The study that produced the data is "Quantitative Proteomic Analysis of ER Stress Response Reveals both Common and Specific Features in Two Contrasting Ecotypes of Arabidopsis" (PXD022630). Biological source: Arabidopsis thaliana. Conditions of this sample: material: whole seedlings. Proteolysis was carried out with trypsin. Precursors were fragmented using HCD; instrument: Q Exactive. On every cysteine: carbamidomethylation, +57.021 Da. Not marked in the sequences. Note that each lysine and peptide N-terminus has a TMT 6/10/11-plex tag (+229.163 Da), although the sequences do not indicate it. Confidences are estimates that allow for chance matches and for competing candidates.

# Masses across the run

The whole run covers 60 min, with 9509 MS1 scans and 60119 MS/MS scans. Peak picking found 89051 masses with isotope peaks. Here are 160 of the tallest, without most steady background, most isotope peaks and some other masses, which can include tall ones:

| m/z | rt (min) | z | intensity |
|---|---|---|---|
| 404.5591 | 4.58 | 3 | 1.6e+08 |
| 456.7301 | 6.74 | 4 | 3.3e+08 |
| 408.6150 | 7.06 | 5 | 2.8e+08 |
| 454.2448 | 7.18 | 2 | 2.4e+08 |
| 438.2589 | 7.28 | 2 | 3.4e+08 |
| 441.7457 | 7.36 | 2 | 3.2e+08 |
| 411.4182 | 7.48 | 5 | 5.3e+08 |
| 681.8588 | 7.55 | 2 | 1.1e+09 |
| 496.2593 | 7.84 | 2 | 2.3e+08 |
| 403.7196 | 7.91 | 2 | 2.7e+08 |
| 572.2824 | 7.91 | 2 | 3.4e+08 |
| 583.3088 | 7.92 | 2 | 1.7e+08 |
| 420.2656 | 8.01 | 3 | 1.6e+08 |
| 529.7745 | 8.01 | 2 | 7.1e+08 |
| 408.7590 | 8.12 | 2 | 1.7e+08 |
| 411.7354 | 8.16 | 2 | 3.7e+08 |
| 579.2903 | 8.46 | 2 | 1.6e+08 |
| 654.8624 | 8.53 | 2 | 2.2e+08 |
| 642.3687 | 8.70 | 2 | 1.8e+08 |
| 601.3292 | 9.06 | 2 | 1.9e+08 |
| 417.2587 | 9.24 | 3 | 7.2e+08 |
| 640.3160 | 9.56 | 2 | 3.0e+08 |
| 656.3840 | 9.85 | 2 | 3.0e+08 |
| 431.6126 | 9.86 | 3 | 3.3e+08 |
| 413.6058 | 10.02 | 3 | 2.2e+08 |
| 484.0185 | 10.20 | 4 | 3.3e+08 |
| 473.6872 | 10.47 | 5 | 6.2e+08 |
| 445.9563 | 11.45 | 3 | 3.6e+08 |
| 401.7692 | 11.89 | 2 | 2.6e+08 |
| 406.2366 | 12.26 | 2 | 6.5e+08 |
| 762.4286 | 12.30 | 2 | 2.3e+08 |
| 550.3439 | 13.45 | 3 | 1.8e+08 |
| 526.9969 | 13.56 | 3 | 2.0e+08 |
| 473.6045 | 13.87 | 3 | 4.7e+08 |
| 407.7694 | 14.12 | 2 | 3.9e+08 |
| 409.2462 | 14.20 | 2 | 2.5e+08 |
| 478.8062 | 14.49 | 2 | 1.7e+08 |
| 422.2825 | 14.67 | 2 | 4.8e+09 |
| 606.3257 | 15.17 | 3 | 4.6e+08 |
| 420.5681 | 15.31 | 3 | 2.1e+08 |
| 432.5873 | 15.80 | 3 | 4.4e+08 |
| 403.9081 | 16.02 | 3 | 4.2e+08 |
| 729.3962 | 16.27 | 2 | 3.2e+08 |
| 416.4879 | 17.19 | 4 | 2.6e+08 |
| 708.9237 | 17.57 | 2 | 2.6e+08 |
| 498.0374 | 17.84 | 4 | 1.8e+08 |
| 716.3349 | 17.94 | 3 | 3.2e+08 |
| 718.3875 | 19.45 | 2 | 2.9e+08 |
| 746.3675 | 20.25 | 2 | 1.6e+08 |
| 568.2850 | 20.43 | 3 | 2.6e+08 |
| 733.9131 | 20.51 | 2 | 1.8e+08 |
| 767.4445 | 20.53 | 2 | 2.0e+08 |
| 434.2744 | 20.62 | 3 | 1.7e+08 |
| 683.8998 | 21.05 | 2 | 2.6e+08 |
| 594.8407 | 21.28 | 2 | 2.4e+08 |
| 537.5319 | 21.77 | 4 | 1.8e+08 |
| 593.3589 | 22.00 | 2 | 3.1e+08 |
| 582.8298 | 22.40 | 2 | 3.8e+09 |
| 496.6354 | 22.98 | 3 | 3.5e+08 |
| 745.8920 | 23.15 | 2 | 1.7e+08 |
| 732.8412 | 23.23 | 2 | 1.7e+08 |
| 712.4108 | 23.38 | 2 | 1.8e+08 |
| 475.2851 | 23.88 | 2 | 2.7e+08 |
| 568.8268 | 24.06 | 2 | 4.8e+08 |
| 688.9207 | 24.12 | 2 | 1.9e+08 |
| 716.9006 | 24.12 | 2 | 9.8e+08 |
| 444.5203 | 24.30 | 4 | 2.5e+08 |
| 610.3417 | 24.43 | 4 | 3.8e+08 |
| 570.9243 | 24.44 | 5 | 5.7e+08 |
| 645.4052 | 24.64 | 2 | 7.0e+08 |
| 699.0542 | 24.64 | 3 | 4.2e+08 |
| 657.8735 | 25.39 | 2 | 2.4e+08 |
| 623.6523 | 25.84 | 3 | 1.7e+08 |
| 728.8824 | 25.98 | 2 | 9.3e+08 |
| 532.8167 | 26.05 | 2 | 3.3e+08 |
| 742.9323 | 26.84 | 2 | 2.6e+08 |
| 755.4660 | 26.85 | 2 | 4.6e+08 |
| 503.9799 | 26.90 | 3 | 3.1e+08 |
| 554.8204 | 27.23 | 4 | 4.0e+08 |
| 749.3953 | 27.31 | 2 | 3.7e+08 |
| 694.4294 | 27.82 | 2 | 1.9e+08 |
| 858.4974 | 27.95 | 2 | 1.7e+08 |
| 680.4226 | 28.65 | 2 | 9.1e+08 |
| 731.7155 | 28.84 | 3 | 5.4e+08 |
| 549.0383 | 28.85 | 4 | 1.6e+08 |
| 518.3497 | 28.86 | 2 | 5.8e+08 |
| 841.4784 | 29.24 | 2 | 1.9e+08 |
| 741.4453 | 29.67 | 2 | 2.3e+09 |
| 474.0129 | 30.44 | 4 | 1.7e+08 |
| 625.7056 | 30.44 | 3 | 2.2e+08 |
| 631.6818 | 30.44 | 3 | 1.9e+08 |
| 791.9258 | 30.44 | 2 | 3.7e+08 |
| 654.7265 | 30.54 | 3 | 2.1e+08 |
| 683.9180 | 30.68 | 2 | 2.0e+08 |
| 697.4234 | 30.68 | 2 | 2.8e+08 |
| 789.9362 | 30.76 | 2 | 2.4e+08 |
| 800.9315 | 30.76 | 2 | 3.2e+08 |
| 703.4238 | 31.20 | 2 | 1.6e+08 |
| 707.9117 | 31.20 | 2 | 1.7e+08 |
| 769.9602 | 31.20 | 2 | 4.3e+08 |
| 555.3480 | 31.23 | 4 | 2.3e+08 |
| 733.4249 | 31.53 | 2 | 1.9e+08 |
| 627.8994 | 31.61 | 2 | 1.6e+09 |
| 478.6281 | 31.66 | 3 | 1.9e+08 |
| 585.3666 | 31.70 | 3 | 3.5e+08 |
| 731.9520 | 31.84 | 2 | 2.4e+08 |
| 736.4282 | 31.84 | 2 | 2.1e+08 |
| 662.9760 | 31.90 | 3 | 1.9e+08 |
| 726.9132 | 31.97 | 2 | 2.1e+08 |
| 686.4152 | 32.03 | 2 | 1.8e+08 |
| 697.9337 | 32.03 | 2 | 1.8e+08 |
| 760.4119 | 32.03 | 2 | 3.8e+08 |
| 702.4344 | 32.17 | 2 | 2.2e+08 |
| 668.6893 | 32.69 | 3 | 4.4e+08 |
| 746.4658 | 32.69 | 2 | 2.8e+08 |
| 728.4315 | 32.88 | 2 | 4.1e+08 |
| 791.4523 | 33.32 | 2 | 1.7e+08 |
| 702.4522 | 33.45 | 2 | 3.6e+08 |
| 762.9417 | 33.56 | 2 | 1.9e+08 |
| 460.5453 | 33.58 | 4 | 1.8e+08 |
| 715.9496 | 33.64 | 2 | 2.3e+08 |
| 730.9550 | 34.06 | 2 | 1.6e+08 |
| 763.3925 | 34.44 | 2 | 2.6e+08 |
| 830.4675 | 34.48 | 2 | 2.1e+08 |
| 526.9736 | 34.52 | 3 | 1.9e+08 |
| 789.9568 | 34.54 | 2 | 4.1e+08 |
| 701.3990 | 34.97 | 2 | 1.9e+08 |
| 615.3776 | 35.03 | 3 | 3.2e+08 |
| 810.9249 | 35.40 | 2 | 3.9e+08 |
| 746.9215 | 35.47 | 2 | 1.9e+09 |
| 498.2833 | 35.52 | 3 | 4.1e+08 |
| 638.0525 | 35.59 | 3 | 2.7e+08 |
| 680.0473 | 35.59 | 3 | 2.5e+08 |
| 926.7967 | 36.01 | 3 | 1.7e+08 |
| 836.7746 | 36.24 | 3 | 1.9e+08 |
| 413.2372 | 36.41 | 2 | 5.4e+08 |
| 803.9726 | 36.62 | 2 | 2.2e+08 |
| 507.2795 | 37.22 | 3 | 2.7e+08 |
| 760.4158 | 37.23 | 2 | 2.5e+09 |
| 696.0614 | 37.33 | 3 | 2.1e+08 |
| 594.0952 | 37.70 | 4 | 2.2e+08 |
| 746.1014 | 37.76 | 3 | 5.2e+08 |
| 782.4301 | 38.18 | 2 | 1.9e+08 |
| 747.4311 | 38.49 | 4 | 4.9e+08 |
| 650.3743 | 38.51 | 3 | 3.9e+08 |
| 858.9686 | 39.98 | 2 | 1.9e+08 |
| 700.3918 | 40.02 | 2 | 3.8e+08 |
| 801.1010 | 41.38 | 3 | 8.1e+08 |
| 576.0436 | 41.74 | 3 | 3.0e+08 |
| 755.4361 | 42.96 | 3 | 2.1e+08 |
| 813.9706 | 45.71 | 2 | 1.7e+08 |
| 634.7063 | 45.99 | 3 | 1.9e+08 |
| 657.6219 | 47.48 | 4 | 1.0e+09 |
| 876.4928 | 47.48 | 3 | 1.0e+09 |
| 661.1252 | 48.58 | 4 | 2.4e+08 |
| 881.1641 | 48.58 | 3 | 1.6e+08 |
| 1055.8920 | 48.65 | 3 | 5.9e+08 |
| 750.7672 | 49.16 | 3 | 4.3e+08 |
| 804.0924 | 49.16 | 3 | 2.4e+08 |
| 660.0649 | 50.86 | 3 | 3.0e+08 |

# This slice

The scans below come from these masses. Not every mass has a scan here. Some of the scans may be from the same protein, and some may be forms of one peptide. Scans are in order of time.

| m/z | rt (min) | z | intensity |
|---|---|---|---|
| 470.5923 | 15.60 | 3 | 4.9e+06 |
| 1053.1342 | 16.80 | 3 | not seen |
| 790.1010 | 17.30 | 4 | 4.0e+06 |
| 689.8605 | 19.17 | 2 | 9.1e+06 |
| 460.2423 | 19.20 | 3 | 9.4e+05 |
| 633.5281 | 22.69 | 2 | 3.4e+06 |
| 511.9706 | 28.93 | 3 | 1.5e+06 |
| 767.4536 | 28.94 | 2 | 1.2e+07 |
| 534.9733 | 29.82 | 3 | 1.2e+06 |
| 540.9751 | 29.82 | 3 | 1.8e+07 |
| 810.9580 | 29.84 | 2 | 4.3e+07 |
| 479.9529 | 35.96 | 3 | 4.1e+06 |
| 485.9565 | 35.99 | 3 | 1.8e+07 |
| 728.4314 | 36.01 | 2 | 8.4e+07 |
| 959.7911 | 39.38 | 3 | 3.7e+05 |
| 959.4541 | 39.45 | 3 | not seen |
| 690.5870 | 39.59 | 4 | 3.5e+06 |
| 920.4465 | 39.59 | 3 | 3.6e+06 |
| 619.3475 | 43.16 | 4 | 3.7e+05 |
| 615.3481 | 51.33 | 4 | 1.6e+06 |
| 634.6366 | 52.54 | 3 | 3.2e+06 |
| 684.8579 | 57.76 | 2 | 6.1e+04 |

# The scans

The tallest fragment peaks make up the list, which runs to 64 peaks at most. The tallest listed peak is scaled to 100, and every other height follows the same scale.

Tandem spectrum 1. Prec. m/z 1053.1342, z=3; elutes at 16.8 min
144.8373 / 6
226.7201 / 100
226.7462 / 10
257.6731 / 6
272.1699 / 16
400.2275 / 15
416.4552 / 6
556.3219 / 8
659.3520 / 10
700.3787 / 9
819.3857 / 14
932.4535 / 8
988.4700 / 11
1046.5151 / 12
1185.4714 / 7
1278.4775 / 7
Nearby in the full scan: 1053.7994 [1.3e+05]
Identified fragments: {"272.1699": "y2 +PR", "400.2275": "y3 +Q", "556.3219": "y5 +GV", "700.3787": "y7 +GS", "988.4700": "y9 +CQ", "659.3520": "b4", "819.3857": "b5 +C", "932.4535": "b6 +I", "1046.5151": "b7 +N"}
Candidate peptides: {"EVSNCINCDGAGSLTCTTCQGSGVQPR": "high, 90%"}

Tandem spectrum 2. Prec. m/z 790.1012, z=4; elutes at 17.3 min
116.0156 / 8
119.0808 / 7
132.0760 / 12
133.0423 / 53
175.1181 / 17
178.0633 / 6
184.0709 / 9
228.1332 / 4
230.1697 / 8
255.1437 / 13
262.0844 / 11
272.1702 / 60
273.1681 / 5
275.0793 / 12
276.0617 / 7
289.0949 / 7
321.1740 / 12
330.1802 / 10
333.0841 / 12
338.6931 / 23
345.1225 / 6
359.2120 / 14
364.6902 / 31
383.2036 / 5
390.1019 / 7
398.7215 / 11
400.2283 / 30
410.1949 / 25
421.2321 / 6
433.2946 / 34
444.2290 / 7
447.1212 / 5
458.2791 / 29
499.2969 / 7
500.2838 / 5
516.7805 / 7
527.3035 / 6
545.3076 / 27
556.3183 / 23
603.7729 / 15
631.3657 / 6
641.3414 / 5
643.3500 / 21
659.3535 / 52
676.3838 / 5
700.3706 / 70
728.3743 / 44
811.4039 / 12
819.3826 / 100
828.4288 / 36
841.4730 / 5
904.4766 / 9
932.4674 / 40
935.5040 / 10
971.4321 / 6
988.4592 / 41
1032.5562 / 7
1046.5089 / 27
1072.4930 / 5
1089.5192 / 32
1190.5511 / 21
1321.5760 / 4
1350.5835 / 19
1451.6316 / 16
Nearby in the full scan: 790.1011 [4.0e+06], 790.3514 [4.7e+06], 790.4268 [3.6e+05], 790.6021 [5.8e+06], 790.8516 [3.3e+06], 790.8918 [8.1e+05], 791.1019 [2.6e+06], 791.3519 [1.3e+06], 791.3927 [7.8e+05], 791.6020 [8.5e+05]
The same neutral mass as scan 1, at another charge. Recurring here: that scan's b5, b6, b7, y2, y3, y5, y7 and y9.
Identified fragments: {"175.1181": "y1 +R", "272.1702": "y2 +P", "400.2283": "y3 +Q", "499.2969": "y4 +V", "556.3183": "y5 +G", "643.3500": "y6 +S", "700.3706": "y7 +G", "828.4288": "y8 +Q", "988.4592": "y9 +C", "1190.5511": "y11 +TT", "1350.5835": "y12 +C", "1451.6316": "y13 +T", "359.2120": "b1 +E", "458.2791": "b2 +V", "545.3076": "b3 +S", "659.3535": "b4 +N", "819.3826": "b5 +C", "932.4674": "b6 +I", "1046.5089": "b7 +N", "1321.5760": "b9 +CD", "255.1437": "y2-NH3", "383.2036": "y3-NH3", "811.4039": "y8-NH3", "971.4321": "y9-NH3", "527.3035": "b3-H2O", "641.3414": "b4-H2O", "631.3657": "a4", "904.4766": "a6", "228.1332": "int IN", "262.0844": "int TC", "275.0793": "int NC", "276.0617": "int CD", "289.0949": "int CQ", "333.0841": "int CDG", "390.1019": "int NCD", "447.1212": "int NCDG", "133.0423": "imm C(cam)", "230.1697": "cleaved tag"}
Candidate peptides: {"EVSNCINCDGAGSLTCTTCQGSGVQPR": "very high, 99%"}

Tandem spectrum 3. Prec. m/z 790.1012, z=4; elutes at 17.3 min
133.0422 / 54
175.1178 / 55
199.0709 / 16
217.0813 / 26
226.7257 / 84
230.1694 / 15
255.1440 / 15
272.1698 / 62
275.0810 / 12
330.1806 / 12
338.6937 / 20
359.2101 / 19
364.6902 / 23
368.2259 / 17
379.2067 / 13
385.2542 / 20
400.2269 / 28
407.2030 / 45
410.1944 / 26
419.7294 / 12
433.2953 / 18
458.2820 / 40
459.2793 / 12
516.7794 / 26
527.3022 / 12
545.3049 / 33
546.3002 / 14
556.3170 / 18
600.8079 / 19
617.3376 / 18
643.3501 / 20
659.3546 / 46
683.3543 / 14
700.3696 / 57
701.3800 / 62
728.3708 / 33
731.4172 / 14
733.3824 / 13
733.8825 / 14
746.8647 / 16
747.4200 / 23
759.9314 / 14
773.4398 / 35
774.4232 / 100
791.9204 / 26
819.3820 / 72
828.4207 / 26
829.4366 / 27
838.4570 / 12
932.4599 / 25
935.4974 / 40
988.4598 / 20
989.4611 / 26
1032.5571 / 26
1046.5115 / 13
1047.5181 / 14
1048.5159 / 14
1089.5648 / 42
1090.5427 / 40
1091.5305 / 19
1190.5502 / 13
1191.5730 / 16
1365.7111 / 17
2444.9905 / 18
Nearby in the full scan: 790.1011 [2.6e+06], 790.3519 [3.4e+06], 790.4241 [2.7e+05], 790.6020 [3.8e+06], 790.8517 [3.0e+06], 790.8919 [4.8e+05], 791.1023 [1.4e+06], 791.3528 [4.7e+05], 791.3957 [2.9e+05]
Same precursor as scan 2 and at about the same time. Shared peaks include scan 2's y2, y3, y5, y6, y7, y8, y9 and y11.
Identified fragments: {"175.1178": "y1 +R", "272.1698": "y2 +P", "400.2269": "y3 +Q", "556.3170": "y5 +GV", "643.3501": "y6 +S", "700.3696": "y7 +G", "828.4207": "y8 +Q", "988.4598": "y9 +C", "1190.5502": "y11 +TT", "359.2101": "b1 +E", "458.2820": "b2 +V", "545.3049": "b3 +S", "659.3546": "b4 +N", "819.3820": "b5 +C", "932.4599": "b6 +I", "1046.5115": "b7 +N", "255.1440": "y2-NH3", "683.3543": "y7-NH3", "527.3022": "b3-H2O", "133.0422": "imm C(cam)", "230.1694": "cleaved tag", "459.2793": "b2 M+1", "546.3002": "b3 M+1", "829.4366": "y8 M+1", "1047.5181": "b7 M+1", "1048.5159": "b7 M+2", "1191.5730": "y11 M+1"}
Candidate peptides: {"EVSNCINCDGAGSLTCTTCQGSGVQPR": "very high, 99%"}

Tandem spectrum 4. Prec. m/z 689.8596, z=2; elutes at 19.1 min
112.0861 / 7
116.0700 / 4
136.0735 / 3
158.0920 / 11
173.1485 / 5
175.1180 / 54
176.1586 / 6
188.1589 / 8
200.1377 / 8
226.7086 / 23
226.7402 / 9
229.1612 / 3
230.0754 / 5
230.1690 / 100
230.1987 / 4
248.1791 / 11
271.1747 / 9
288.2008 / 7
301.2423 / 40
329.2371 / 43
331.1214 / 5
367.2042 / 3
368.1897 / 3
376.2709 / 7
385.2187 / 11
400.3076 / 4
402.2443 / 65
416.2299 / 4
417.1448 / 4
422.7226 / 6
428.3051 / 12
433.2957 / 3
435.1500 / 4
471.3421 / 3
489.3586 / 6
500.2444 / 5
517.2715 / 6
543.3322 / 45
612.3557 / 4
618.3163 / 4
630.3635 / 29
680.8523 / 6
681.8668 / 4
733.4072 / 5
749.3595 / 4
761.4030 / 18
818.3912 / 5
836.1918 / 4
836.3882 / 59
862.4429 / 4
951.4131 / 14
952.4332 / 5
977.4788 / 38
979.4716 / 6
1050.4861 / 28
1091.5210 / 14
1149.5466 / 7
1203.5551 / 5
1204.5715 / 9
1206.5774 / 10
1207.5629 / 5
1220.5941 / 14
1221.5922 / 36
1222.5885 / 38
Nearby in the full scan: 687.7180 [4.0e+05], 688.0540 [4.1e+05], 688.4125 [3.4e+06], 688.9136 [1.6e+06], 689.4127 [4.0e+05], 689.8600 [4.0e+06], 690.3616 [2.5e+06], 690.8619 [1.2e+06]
Identified fragments: {"175.1180": "y1 +R", "288.2008": "y2 +L", "402.2443": "y3 +N", "517.2715": "y4 +D", "618.3163": "y5 +T", "749.3595": "y6 +M", "836.3882": "y7 +S", "951.4131": "y8 +D", "1050.4861": "y9 +V", "329.2371": "b1 +V", "428.3051": "b2 +V", "543.3322": "b3 +D", "630.3635": "b4 +S", "761.4030": "b5 +M", "862.4429": "b6 +T", "977.4788": "b7 +D", "1091.5210": "b8 +N", "158.0920": "y1-NH3", "271.1747": "y2-NH3", "385.2187": "y3-NH3", "500.2444": "y4-NH3", "612.3557": "b4-H2O", "301.2423": "a1", "400.3076": "a2", "733.4072": "a5", "680.8523": "p-H2O++", "230.0754": "int DN", "331.1214": "int TDN", "435.1500": "int DSMT", "112.0861": "imm R-NH3", "230.1690": "cleaved tag"}
Candidate peptides: {"VVDSMTDNLR": "very high, 99%"}

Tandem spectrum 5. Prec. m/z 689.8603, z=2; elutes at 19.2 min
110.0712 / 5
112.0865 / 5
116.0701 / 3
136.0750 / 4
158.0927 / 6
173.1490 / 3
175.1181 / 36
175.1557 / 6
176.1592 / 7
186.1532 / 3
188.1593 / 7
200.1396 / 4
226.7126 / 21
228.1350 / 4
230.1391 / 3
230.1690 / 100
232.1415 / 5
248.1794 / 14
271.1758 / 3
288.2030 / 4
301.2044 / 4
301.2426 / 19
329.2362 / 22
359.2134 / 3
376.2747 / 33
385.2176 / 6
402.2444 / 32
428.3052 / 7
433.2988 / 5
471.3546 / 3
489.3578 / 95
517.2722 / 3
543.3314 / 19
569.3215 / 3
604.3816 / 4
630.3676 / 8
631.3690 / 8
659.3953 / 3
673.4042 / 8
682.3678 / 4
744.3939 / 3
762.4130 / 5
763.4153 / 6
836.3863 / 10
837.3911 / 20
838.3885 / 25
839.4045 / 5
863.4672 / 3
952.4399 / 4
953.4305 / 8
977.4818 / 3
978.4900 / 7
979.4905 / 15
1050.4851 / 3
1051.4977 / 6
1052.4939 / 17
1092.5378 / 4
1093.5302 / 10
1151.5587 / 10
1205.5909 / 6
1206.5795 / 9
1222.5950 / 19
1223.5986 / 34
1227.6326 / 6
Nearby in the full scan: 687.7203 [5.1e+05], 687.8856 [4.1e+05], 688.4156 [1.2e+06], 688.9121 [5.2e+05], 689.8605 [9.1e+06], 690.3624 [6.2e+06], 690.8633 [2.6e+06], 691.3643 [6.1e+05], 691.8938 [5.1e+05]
Same precursor as scan 4 and at about the same time. Shared peaks include that scan's b4, b7, y1, y2, y3, y4, y7 and y9.
Identified fragments: {"175.1181": "y1 +R", "288.2030": "y2 +L", "402.2444": "y3 +N", "517.2722": "y4 +D", "836.3863": "y7 +SMT", "1050.4851": "y9 +VD", "329.2362": "b1 +V", "428.3052": "b2 +V", "543.3314": "b3 +D", "630.3676": "b4 +S", "977.4818": "b7 +MTD", "158.0927": "y1-NH3", "271.1758": "y2-NH3", "385.2176": "y3-NH3", "301.2426": "a1", "112.0865": "imm R-NH3", "230.1690": "cleaved tag"}
Candidate peptides: {"VVDSMTDNLR": "very high, 99%"}

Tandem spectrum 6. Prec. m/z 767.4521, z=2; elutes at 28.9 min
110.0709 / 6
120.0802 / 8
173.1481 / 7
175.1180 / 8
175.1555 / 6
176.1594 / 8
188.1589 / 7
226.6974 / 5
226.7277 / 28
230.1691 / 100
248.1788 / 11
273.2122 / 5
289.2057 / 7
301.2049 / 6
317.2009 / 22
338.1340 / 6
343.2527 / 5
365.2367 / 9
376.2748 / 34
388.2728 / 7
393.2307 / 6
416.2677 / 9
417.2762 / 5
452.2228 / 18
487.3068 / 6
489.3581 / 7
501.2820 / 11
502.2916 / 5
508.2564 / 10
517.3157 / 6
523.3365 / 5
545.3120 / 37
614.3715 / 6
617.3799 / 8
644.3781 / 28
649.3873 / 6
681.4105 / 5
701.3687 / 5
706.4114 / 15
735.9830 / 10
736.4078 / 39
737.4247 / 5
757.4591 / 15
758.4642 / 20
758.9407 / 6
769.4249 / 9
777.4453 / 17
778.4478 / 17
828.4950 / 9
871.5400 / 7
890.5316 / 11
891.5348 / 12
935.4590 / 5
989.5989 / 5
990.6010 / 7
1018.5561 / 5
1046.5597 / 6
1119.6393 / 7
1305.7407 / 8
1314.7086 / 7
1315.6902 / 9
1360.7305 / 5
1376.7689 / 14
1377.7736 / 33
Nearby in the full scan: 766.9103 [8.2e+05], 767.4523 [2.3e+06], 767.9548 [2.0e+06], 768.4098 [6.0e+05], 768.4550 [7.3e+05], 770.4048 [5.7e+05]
Identified fragments: {"376.2748": "y1 +K", "489.3581": "y2 +L", "649.3873": "y3 +C", "706.4114": "y4 +G", "777.4453": "y5 +A", "890.5316": "y6 +I", "989.5989": "y7 +V", "317.2009": "b1 +S", "416.2677": "b2 +V", "545.3120": "b3 +E", "644.3781": "b4 +V", "757.4591": "b5 +I", "828.4950": "b6 +A", "289.2057": "a1", "388.2728": "a2", "517.3157": "a3", "758.9407": "p-NH3++", "230.1691": "cleaved tag", "417.2762": "b2 M+1", "891.5348": "y6 M+1", "990.6010": "y7 M+1"}
Candidate peptides: {"SVEVIAGCLK": "very high, 99%"}

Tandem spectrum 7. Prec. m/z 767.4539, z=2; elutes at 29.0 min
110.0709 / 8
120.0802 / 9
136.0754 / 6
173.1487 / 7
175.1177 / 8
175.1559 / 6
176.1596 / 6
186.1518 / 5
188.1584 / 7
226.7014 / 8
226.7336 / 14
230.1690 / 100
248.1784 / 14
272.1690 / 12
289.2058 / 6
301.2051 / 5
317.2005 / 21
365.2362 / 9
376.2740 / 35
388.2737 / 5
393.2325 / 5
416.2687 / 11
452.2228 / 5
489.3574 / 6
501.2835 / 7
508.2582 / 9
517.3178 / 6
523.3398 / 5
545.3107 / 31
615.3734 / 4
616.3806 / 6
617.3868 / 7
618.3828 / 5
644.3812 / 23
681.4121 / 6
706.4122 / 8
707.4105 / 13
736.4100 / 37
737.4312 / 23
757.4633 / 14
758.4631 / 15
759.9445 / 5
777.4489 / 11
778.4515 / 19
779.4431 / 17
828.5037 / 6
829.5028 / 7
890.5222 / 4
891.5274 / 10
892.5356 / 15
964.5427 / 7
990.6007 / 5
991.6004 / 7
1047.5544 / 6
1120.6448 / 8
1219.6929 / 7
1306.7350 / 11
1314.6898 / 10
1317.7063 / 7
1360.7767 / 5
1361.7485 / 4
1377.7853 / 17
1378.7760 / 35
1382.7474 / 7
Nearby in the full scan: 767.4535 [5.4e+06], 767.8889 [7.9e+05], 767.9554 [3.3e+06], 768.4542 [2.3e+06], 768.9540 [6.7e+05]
Same precursor as scan 6 and at about the same time. Recurring here: scan 6's b4, b5, b6, y1, y2, y4, y5 and y6.
Identified fragments: {"376.2740": "y1 +K", "489.3574": "y2 +L", "706.4122": "y4 +GC", "777.4489": "y5 +A", "890.5222": "y6 +I", "317.2005": "b1 +S", "416.2687": "b2 +V", "545.3107": "b3 +E", "644.3812": "b4 +V", "757.4633": "b5 +I", "828.5037": "b6 +A", "289.2058": "a1", "388.2737": "a2", "517.3178": "a3", "616.3806": "a4", "230.1690": "cleaved tag"}
Candidate peptides: {"SVEVIAGCLK": "very high, 99%"}

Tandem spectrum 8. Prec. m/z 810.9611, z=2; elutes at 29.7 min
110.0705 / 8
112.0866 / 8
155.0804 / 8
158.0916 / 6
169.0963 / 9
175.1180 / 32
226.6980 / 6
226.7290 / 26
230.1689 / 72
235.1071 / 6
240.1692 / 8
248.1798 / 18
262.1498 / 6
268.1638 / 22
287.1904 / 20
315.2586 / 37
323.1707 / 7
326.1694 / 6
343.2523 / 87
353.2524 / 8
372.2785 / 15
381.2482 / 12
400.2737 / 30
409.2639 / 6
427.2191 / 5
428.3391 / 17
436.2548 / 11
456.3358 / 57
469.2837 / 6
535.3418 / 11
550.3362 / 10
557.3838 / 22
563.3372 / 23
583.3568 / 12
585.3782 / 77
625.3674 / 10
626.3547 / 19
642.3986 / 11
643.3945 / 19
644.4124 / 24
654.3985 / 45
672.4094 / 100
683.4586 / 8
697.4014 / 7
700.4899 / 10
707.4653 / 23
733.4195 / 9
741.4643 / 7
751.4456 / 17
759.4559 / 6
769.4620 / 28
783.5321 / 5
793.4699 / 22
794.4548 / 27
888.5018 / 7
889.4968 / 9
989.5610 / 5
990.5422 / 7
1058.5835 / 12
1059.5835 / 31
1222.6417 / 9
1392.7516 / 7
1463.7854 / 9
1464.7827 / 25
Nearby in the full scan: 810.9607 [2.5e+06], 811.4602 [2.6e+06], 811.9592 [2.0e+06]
Identified fragments: {"175.1180": "y1 +R", "733.4195": "y7", "1058.5835": "y10 +PVE", "287.1904": "b1 +G", "400.2737": "b2 +L", "563.3372": "b3 +Y", "759.4559": "b5 +PV", "888.5018": "b6 +E", "989.5610": "b7 +T", "158.0916": "y1-NH3", "372.2785": "a2", "535.3418": "a3", "112.0866": "imm R-NH3", "230.1689": "cleaved tag"}
Candidate peptides: {"GLYPVETISTVGR": "very high, 99%"}

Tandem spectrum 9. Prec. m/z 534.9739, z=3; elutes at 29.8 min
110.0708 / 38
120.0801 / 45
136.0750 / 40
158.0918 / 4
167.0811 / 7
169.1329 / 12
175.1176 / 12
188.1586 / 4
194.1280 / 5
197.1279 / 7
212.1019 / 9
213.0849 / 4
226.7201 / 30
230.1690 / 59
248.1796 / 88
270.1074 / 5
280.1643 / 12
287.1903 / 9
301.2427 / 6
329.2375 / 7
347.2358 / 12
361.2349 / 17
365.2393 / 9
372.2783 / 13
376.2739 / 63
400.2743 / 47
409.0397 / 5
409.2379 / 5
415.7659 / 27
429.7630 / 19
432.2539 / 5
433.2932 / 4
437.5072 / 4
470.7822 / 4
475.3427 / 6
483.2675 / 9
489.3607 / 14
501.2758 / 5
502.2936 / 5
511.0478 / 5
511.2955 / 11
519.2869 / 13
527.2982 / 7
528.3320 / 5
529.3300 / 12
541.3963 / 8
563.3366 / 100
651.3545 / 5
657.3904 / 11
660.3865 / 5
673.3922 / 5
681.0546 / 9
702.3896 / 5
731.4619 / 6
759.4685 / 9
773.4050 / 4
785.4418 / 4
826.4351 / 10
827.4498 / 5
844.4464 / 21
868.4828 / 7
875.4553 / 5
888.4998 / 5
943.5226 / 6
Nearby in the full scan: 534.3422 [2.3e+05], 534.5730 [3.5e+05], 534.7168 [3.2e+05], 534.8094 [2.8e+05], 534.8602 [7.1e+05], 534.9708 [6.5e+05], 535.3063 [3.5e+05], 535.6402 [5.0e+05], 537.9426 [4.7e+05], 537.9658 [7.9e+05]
Compared with scan 8, this peptide measures about 18.01 Da lighter. The peaks in common include scan 8's b1, b2, b3, b6 and y1.
Identified fragments: {"175.1176": "y1 +R", "432.2539": "y4 +TVG", "519.2869": "y5 +S", "844.4464": "y8 +ET(-h2o)I", "943.5226": "y9 +V", "287.1903": "b1 +G", "400.2743": "b2 +L", "563.3366": "b3 +Y", "660.3865": "b4 +P", "888.4998": "b6 +VE", "158.0918": "y1-NH3", "501.2758": "y5-H2O", "826.4351": "y8-H2O", "372.2783": "a2", "136.0750": "imm Y", "230.1690": "cleaved tag", "827.4498": "y8-H2O M+1"}
Candidate peptides: {"GLYPVET(-h2o)ISTVGR": "moderate, 75%", "GLYPVETIS(-h2o)TVGR": "very low, 10%", "other": "very low, 15%"}

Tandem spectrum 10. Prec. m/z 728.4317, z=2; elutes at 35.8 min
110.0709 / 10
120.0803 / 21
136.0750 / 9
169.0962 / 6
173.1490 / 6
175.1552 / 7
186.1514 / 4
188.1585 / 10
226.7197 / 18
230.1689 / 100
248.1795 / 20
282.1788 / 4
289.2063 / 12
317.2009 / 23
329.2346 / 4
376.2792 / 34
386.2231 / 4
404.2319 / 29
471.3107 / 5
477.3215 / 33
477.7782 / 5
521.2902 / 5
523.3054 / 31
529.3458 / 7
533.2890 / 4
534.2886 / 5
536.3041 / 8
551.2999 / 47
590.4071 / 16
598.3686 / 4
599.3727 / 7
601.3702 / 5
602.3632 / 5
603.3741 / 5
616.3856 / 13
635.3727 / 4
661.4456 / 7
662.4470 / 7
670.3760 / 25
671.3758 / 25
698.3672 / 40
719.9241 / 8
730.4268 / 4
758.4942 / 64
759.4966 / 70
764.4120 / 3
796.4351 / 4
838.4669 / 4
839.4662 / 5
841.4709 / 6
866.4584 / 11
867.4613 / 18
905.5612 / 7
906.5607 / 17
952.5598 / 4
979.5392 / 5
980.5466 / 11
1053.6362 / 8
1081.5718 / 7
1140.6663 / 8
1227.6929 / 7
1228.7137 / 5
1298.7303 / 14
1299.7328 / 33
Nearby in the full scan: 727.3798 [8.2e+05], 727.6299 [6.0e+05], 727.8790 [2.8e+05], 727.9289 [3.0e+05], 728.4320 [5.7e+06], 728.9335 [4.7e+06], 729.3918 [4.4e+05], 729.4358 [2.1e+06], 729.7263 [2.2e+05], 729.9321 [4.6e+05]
Identified fragments: {"477.3215": "y2 +TK", "590.4071": "y3 +L", "661.4456": "y4 +A", "758.4942": "y5 +P", "905.5612": "y6 +F", "317.2009": "b1 +S", "404.2319": "b2 +S", "551.2999": "b3 +F", "698.3672": "b4 +F", "866.4584": "b6 +PA", "979.5392": "b7 +L", "386.2231": "b2-H2O", "533.2890": "b3-H2O", "289.2063": "a1", "523.3054": "a3", "670.3760": "a4", "838.4669": "a6", "719.9241": "p-NH3++", "169.0962": "int PA", "282.1788": "int PAL", "120.0803": "imm F", "230.1689": "cleaved tag"}
Candidate peptides: {"SSFFPALTK": "very high, 99%"}

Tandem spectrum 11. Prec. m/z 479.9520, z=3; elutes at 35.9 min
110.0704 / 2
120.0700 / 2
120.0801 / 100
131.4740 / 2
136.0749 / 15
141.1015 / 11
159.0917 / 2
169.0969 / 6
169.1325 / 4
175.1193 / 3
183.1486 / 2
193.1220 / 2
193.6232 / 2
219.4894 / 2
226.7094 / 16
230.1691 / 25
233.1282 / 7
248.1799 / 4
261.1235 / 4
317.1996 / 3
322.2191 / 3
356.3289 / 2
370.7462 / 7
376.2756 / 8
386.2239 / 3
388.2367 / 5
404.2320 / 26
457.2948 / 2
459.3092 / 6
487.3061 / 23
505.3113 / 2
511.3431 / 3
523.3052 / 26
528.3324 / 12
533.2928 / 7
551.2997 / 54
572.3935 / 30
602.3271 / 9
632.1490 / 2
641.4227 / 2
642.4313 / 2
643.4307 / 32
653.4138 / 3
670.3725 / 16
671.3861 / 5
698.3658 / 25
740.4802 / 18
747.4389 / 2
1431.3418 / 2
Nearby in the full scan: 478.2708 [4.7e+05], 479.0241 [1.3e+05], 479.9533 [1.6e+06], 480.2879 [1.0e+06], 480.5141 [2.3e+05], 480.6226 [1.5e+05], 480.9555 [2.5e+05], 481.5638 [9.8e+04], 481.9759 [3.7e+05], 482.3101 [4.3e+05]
Compared with scan 10, the neutral mass is about 18.01 Da lighter. The peaks in common include that scan's b1, b2, b3 and b4. Moved by the same mass: scan 10's y2 to 459.3092, y3 to 572.3935, y4 to 643.4307, y5 to 740.4802.
Identified fragments: {"376.2756": "y1 +K", "459.3092": "y2 +T(-h2o)", "572.3935": "y3 +L", "643.4307": "y4 +A", "322.2191": "y4++", "740.4802": "y5 +P", "370.7462": "y5++", "317.1996": "b1 +S", "404.2320": "b2 +S", "551.2997": "b3 +F", "698.3658": "b4 +F", "386.2239": "b2-H2O", "533.2928": "b3-H2O", "523.3052": "a3", "670.3725": "a4", "141.1015": "int PA-CO", "169.0969": "int PA", "120.0801": "imm F", "230.1691": "cleaved tag", "671.3861": "a4 M+1"}
Candidate peptides: {"SSFFPALT(-h2o)K": "high, 90%"}

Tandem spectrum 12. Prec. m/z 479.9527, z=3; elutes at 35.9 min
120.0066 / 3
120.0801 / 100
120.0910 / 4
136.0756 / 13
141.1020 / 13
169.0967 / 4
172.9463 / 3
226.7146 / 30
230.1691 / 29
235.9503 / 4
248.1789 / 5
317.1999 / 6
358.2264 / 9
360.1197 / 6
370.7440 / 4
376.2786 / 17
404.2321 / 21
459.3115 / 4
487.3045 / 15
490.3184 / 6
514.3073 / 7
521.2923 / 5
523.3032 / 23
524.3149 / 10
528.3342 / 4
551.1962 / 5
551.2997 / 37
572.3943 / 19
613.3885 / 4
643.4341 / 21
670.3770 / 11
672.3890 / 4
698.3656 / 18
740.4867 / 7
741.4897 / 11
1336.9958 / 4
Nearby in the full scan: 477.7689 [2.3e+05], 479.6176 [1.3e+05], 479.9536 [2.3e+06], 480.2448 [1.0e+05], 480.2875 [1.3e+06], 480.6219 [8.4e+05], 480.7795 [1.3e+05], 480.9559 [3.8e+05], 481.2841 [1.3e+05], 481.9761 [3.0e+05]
The same precursor as scan 11 and at about the same time. The peaks in common include that scan's b3, b4, y1, y2, y3, y4, y5 and y5++.
Identified fragments: {"376.2786": "y1 +K", "459.3115": "y2 +T(-h2o)", "572.3943": "y3 +L", "643.4341": "y4 +A", "740.4867": "y5 +P", "370.7440": "y5++", "317.1999": "b1 +S", "404.2321": "b2 +S", "551.2997": "b3 +F", "698.3656": "b4 +F", "523.3032": "a3", "670.3770": "a4", "141.1020": "int PA-CO", "169.0967": "int PA", "120.0801": "imm F", "230.1691": "cleaved tag", "524.3149": "a3 M+1"}
Candidate peptides: {"SSFFPALT(-h2o)K": "high, 90%"}

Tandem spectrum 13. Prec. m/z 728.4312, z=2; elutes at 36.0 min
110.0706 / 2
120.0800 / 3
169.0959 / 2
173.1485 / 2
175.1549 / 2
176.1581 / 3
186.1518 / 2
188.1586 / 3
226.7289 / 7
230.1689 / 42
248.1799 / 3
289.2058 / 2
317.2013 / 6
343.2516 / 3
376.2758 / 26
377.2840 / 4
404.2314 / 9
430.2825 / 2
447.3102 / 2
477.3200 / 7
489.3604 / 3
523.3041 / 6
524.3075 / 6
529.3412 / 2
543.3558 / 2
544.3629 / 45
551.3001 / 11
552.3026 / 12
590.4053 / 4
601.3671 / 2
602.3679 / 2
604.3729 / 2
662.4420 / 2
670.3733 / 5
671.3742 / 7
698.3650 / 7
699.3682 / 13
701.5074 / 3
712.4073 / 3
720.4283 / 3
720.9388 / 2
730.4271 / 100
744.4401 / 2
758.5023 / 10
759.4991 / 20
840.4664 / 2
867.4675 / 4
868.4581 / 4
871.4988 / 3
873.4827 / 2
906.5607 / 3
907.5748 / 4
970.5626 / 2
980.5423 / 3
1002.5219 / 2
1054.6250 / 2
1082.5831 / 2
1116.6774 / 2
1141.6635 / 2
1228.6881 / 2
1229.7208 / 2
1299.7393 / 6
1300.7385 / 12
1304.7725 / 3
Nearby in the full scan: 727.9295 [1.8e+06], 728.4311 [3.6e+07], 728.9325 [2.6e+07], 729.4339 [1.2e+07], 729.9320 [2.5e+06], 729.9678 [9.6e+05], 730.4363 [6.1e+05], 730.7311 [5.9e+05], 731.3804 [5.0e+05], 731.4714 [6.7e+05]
Same precursor as scan 10 and at about the same time. The peaks in common include that scan's b1, b2, b3, b4, y2, y3 and y5.
Identified fragments: {"376.2758": "y1 +K", "477.3200": "y2 +T", "590.4053": "y3 +L", "758.5023": "y5 +PA", "317.2013": "b1 +S", "404.2314": "b2 +S", "551.3001": "b3 +F", "698.3650": "b4 +F", "289.2058": "a1", "523.3041": "a3", "670.3733": "a4", "120.0800": "imm F", "230.1689": "cleaved tag", "377.2840": "y1 M+1"}
Candidate peptides: {"SSFFPALTK": "very high, 99%"}

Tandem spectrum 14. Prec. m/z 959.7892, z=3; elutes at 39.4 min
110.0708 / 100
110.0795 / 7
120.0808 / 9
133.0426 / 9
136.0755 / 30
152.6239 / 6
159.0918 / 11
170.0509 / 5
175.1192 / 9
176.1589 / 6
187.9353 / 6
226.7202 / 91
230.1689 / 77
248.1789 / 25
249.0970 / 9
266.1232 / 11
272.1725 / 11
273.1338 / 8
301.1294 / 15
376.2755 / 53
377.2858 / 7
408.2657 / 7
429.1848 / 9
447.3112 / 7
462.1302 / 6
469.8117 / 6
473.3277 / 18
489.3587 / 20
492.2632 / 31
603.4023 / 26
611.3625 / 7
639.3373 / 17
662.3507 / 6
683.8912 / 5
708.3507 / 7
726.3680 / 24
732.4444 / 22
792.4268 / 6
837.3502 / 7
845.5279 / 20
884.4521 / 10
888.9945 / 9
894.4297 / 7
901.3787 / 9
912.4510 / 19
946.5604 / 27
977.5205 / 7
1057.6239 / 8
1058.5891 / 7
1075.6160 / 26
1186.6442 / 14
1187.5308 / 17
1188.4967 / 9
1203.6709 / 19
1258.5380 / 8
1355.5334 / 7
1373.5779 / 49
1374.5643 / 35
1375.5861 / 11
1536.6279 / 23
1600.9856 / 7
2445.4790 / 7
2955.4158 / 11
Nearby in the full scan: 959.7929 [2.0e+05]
Identified fragments: {"376.2755": "y1 +K", "489.3587": "y2 +L", "603.4023": "y3 +N", "732.4444": "y4 +E", "845.5279": "y5 +L", "946.5604": "y6 +T", "1075.6160": "y7 +E", "1203.6709": "y8 +Q", "492.2632": "b2 +FD", "639.3373": "b3 +F", "726.3680": "b4 +S", "912.4510": "b5 +W", "1258.5380": "b8 +CDA", "1373.5779": "b9 +D", "1536.6279": "b10 +Y", "837.3502": "b11++ +H", "901.3787": "b12++ +Q", "1057.6239": "y7-H2O", "1058.5891": "y7-NH3", "1186.6442": "y8-NH3", "662.3507": "y9-NH3++", "708.3507": "b4-H2O", "894.4297": "b5-H2O", "1355.5334": "b9-H2O", "884.4521": "a5", "266.1232": "int HQ", "273.1338": "int YH-CO", "301.1294": "int YH", "429.1848": "int YHQ", "462.1302": "int CDAD", "110.0708": "imm H", "120.0808": "imm F", "133.0426": "imm C(cam)", "136.0755": "imm Y", "159.0918": "imm W", "230.1689": "cleaved tag", "377.2858": "y1 M+1", "1374.5643": "b9 M+1", "1375.5861": "b9 M+2"}
Candidate peptides: {"FDFSWCDADYHQETLENLK via the M+1 peak": "very high, 99%"}

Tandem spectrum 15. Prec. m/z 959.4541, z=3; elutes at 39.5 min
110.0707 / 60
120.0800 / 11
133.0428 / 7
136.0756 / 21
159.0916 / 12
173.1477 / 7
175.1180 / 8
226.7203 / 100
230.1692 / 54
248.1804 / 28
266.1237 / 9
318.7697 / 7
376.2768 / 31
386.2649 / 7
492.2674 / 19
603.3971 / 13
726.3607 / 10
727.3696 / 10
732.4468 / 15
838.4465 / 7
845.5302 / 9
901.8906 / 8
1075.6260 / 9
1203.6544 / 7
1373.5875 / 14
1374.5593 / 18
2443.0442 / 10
Identified fragments: {"376.2768": "y1 +K", "603.3971": "y3 +NL", "732.4468": "y4 +E", "845.5302": "y5 +L", "1075.6260": "y7 +ET", "1203.6544": "y8 +Q", "492.2674": "b2 +FD", "726.3607": "b4 +FS", "1373.5875": "b9", "266.1237": "int HQ", "110.0707": "imm H", "120.0800": "imm F", "133.0428": "imm C(cam)", "136.0756": "imm Y", "159.0916": "imm W", "230.1692": "cleaved tag"}
Candidate peptides: {"FDFSWCDADYHQETLENLK": "very high, 99%"}

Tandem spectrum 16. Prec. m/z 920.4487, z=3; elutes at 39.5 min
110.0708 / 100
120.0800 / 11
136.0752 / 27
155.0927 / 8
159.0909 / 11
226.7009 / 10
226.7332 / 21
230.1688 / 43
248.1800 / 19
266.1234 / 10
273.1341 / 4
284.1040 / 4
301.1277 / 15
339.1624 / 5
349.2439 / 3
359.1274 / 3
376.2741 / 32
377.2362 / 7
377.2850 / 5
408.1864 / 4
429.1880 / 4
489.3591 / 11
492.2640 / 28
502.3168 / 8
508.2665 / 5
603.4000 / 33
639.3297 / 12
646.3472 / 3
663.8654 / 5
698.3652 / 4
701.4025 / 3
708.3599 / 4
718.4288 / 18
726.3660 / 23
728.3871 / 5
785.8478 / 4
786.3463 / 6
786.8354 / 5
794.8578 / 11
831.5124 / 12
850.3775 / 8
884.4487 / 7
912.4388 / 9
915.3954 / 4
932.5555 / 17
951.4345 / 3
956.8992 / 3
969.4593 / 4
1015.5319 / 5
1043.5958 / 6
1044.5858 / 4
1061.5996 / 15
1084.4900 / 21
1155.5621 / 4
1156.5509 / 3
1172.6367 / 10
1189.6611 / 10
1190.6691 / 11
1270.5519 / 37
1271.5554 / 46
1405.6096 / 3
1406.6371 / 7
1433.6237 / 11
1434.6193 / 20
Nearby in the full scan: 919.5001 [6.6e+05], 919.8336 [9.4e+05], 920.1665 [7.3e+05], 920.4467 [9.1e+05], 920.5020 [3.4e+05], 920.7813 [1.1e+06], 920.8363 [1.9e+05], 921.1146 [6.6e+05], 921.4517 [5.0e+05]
Identified fragments: {"376.2741": "y1 +K", "489.3591": "y2 +L", "603.4000": "y3 +N", "718.4288": "y4 +D", "831.5124": "y5 +L", "932.5555": "y6 +T", "1061.5996": "y7 +E", "1189.6611": "y8 +Q", "663.8654": "y9++ +H", "377.2362": "b1 +F", "492.2640": "b2 +D", "639.3297": "b3 +F", "726.3660": "b4 +S", "912.4388": "b5 +W", "969.4593": "b6 +G", "1084.4900": "b7 +D", "1270.5519": "b9 +AD", "1433.6237": "b10 +Y", "785.8478": "b11++ +H", "701.4025": "y4-NH3", "1043.5958": "y7-H2O", "1044.5858": "y7-NH3", "1172.6367": "y8-NH3", "708.3599": "b4-H2O", "349.2439": "a1", "698.3652": "a4", "884.4487": "a5", "1405.6096": "a10", "266.1234": "int HQ", "273.1341": "int YH-CO", "301.1277": "int YH", "429.1880": "int YHQ", "110.0708": "imm H", "120.0800": "imm F", "136.0752": "imm Y", "159.0909": "imm W", "230.1688": "cleaved tag", "786.3463": "b11++ M+1", "786.8354": "b11++ M+2", "1190.6691": "y8 M+1", "1271.5554": "b9 M+1", "1434.6193": "b10 M+1"}
Candidate peptides: {"FDFSWGDADYHQETLDNLK": "very high, 99%"}

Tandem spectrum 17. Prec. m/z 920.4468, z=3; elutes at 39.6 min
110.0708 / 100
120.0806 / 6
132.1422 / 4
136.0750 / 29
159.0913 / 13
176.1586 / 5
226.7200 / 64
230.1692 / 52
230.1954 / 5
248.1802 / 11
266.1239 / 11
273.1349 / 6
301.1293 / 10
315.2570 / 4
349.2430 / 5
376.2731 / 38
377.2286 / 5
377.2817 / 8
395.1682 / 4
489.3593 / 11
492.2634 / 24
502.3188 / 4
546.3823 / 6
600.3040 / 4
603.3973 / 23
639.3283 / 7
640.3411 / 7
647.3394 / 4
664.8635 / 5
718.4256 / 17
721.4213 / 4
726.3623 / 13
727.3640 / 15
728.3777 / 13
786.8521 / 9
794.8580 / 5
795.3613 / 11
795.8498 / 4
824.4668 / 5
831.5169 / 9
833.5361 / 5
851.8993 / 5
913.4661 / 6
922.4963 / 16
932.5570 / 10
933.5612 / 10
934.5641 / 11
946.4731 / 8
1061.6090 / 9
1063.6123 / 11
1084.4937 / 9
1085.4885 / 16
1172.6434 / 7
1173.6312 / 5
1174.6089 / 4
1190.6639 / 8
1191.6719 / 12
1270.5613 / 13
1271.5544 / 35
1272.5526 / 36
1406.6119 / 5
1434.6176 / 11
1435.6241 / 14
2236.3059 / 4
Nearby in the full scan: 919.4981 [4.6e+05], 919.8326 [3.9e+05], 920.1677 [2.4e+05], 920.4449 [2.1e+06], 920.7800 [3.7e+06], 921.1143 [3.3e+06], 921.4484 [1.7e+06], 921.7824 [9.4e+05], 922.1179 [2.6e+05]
Same precursor as scan 16 and at about the same time. Recurring here: that scan's b9, y1, y2, y3, y4, y5, y6 and y7.
Identified fragments: {"376.2731": "y1 +K", "489.3593": "y2 +L", "603.3973": "y3 +N", "718.4256": "y4 +D", "831.5169": "y5 +L", "932.5570": "y6 +T", "1061.6090": "y7 +E", "377.2286": "b1 +F", "492.2634": "b2 +D", "639.3283": "b3 +F", "726.3623": "b4 +S", "1084.4937": "b7 +WGD", "1270.5613": "b9 +AD", "1172.6434": "y8-NH3", "349.2430": "a1", "266.1239": "int HQ", "273.1349": "int YH-CO", "301.1293": "int YH", "395.1682": "int HQE", "110.0708": "imm H", "120.0806": "imm F", "136.0750": "imm Y", "159.0913": "imm W", "230.1692": "cleaved tag", "377.2817": "y1 M+1", "933.5612": "y6 M+1", "934.5641": "y6 M+2", "1173.6312": "y8-NH3 M+1"}
Candidate peptides: {"FDFSWGDADYHQETLDNLK": "very high, 99%"}

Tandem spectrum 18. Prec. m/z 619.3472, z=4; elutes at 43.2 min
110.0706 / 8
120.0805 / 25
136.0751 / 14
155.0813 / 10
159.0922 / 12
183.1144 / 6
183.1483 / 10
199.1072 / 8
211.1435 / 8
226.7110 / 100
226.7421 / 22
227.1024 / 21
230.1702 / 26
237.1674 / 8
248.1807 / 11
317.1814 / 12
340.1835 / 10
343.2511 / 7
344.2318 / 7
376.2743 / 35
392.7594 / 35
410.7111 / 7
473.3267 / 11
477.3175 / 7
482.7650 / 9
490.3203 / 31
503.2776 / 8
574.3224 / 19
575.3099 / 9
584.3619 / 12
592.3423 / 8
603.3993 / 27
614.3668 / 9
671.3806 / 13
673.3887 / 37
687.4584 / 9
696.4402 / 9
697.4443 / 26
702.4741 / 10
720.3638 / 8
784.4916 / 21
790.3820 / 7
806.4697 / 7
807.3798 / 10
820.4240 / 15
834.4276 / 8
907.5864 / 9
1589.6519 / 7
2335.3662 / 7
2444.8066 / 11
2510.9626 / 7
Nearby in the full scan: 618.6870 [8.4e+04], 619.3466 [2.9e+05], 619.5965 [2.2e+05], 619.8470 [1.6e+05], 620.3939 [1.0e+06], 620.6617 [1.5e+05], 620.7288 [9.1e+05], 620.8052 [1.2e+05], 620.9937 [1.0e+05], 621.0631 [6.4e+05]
Identified fragments: {"376.2743": "y1 +K", "490.3203": "y2 +N", "603.3993": "y3 +I", "702.4741": "y4 +V", "343.2511": "b1 +L", "503.2776": "b2 +C", "574.3224": "b3 +A", "673.3887": "b4 +V", "820.4240": "b5 +M(ox)", "340.1835": "int PEL", "230.1702": "cleaved tag"}
Candidate peptides: {"LCAVM(ox)LDTVGPELQVINK": "very high, 99%"}

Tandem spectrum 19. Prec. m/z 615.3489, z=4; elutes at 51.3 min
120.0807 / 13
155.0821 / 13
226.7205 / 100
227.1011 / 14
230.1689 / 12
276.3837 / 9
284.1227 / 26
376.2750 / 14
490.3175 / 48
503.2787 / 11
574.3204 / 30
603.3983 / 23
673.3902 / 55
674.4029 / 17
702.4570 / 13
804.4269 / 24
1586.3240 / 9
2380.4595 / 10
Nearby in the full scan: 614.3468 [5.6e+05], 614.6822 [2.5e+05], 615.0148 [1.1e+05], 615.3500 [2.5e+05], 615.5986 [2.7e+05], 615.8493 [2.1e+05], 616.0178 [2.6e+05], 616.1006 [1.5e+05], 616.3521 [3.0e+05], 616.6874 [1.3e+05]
Compared with scan 18, this peptide measures about 15.99 Da lighter. Shared peaks include that scan's b2, b3, b4, y1, y2 and y3. Shifted by that mass: that scan's b5 to 804.4269.
Identified fragments: {"376.2750": "y1 +K", "490.3175": "y2 +N", "603.3983": "y3 +I", "702.4570": "y4 +V", "503.2787": "b2 +LC", "574.3204": "b3 +A", "673.3902": "b4 +V", "804.4269": "b5 +M", "155.0821": "int GP", "227.1011": "int PE", "284.1227": "int GPE", "230.1689": "cleaved tag", "674.4029": "b4 M+1"}
Candidate peptides: {"LCAVMLDTVGPELQVINK": "high, 90%"}

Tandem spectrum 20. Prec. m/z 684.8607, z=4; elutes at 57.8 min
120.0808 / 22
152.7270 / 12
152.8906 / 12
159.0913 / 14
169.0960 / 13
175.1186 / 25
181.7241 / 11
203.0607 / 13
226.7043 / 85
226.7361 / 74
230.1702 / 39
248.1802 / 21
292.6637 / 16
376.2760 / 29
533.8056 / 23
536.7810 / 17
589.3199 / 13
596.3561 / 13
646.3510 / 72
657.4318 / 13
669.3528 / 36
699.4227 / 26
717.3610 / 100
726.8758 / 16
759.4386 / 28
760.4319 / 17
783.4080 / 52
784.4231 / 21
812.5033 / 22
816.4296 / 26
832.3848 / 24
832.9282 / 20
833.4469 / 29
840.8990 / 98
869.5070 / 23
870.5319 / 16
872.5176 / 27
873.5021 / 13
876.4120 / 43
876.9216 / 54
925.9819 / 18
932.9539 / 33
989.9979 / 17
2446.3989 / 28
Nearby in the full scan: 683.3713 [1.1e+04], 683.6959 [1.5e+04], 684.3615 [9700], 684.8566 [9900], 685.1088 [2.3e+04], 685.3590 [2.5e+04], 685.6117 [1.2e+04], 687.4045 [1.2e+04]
Identified fragments: {"175.1186": "y1 +R", "646.3510": "y6", "759.4386": "y7 +L", "872.5176": "y8 +L", "669.3528": "y13++", "726.8758": "y14++ +D", "783.4080": "y15++ +L", "717.3610": "b5", "816.4296": "b6 +V", "230.1702": "cleaved tag", "760.4319": "y7 M+1"}
Candidate peptides: {"AEATDVANAVLDGSDAILLGAETLR with a sodium ion in place of a proton (+21.982 Da); the site is not settled": "low, 40%", "other": "low, 60%"}

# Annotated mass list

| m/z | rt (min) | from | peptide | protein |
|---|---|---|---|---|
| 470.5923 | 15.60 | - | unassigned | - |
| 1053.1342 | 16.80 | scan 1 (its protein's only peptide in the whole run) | EVSNCINCDGAGSLTCTTCQGSGVQPR | LQY1 (rests on one peptide) |
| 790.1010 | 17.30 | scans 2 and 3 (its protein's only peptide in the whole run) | EVSNCINCDGAGSLTCTTCQGSGVQPR | LQY1 (rests on one peptide) |
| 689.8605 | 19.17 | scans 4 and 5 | VVDSMTDNLR | Pyruvate kinase (Q9SJQ0) |
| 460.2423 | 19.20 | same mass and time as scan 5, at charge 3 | VVDSMTDNLR | Pyruvate kinase (Q9SJQ0) |
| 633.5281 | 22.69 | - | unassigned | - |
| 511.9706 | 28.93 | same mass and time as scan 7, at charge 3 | SVEVIAGCLK | Pyruvate kinase (Q9SJQ0) |
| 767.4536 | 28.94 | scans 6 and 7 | SVEVIAGCLK | Pyruvate kinase (Q9SJQ0) |
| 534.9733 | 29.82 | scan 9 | GLYPVET(-h2o)ISTVGR (uncertain) | Pyruvate kinase (Q9SJQ0), if the peptide is right |
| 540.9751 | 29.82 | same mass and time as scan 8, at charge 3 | GLYPVETISTVGR | Pyruvate kinase (Q9SJQ0) |
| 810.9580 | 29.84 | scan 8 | GLYPVETISTVGR | Pyruvate kinase (Q9SJQ0) |
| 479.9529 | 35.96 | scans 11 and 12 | SSFFPALT(-h2o)K | Pyruvate kinase (Q9SJQ0) |
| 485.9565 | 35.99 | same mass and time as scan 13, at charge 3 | SSFFPALTK | Pyruvate kinase (Q9SJQ0) |
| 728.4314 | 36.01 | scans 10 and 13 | SSFFPALTK | Pyruvate kinase (Q9SJQ0) |
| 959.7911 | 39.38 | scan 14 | FDFSWCDADYHQETLENLK via the M+1 peak | Pyruvate kinase (Q9SJQ0) |
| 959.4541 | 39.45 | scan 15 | FDFSWCDADYHQETLENLK | Pyruvate kinase (Q9SJQ0) |
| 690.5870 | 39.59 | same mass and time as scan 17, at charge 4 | FDFSWGDADYHQETLDNLK | a variant or close relative of Pyruvate kinase (Q9SJQ0) |
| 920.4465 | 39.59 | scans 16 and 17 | FDFSWGDADYHQETLDNLK | a variant or close relative of Pyruvate kinase (Q9SJQ0) |
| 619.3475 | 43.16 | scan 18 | LCAVM(ox)LDTVGPELQVINK | Pyruvate kinase (Q9SJQ0) |
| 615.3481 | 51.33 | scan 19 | LCAVMLDTVGPELQVINK | Pyruvate kinase (Q9SJQ0) |
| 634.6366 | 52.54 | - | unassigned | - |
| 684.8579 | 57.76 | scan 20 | AEATDVANAVLDGSDAILLGAETLR + a sodium ion in place of a proton (+21.982 Da) (site open) (only a guess) | Pyruvate kinase (Q9SJQ0), if the peptide is right |

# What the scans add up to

- Scans 4, 5, 6, 7, 8, 10, 11, 12, 13, 14, 15, 16, 17, 18 and 19: 7 peptides of Pyruvate kinase (At2g36580, Q9SJQ0) or of its close relatives. Scans 9 and 20 may belong here too.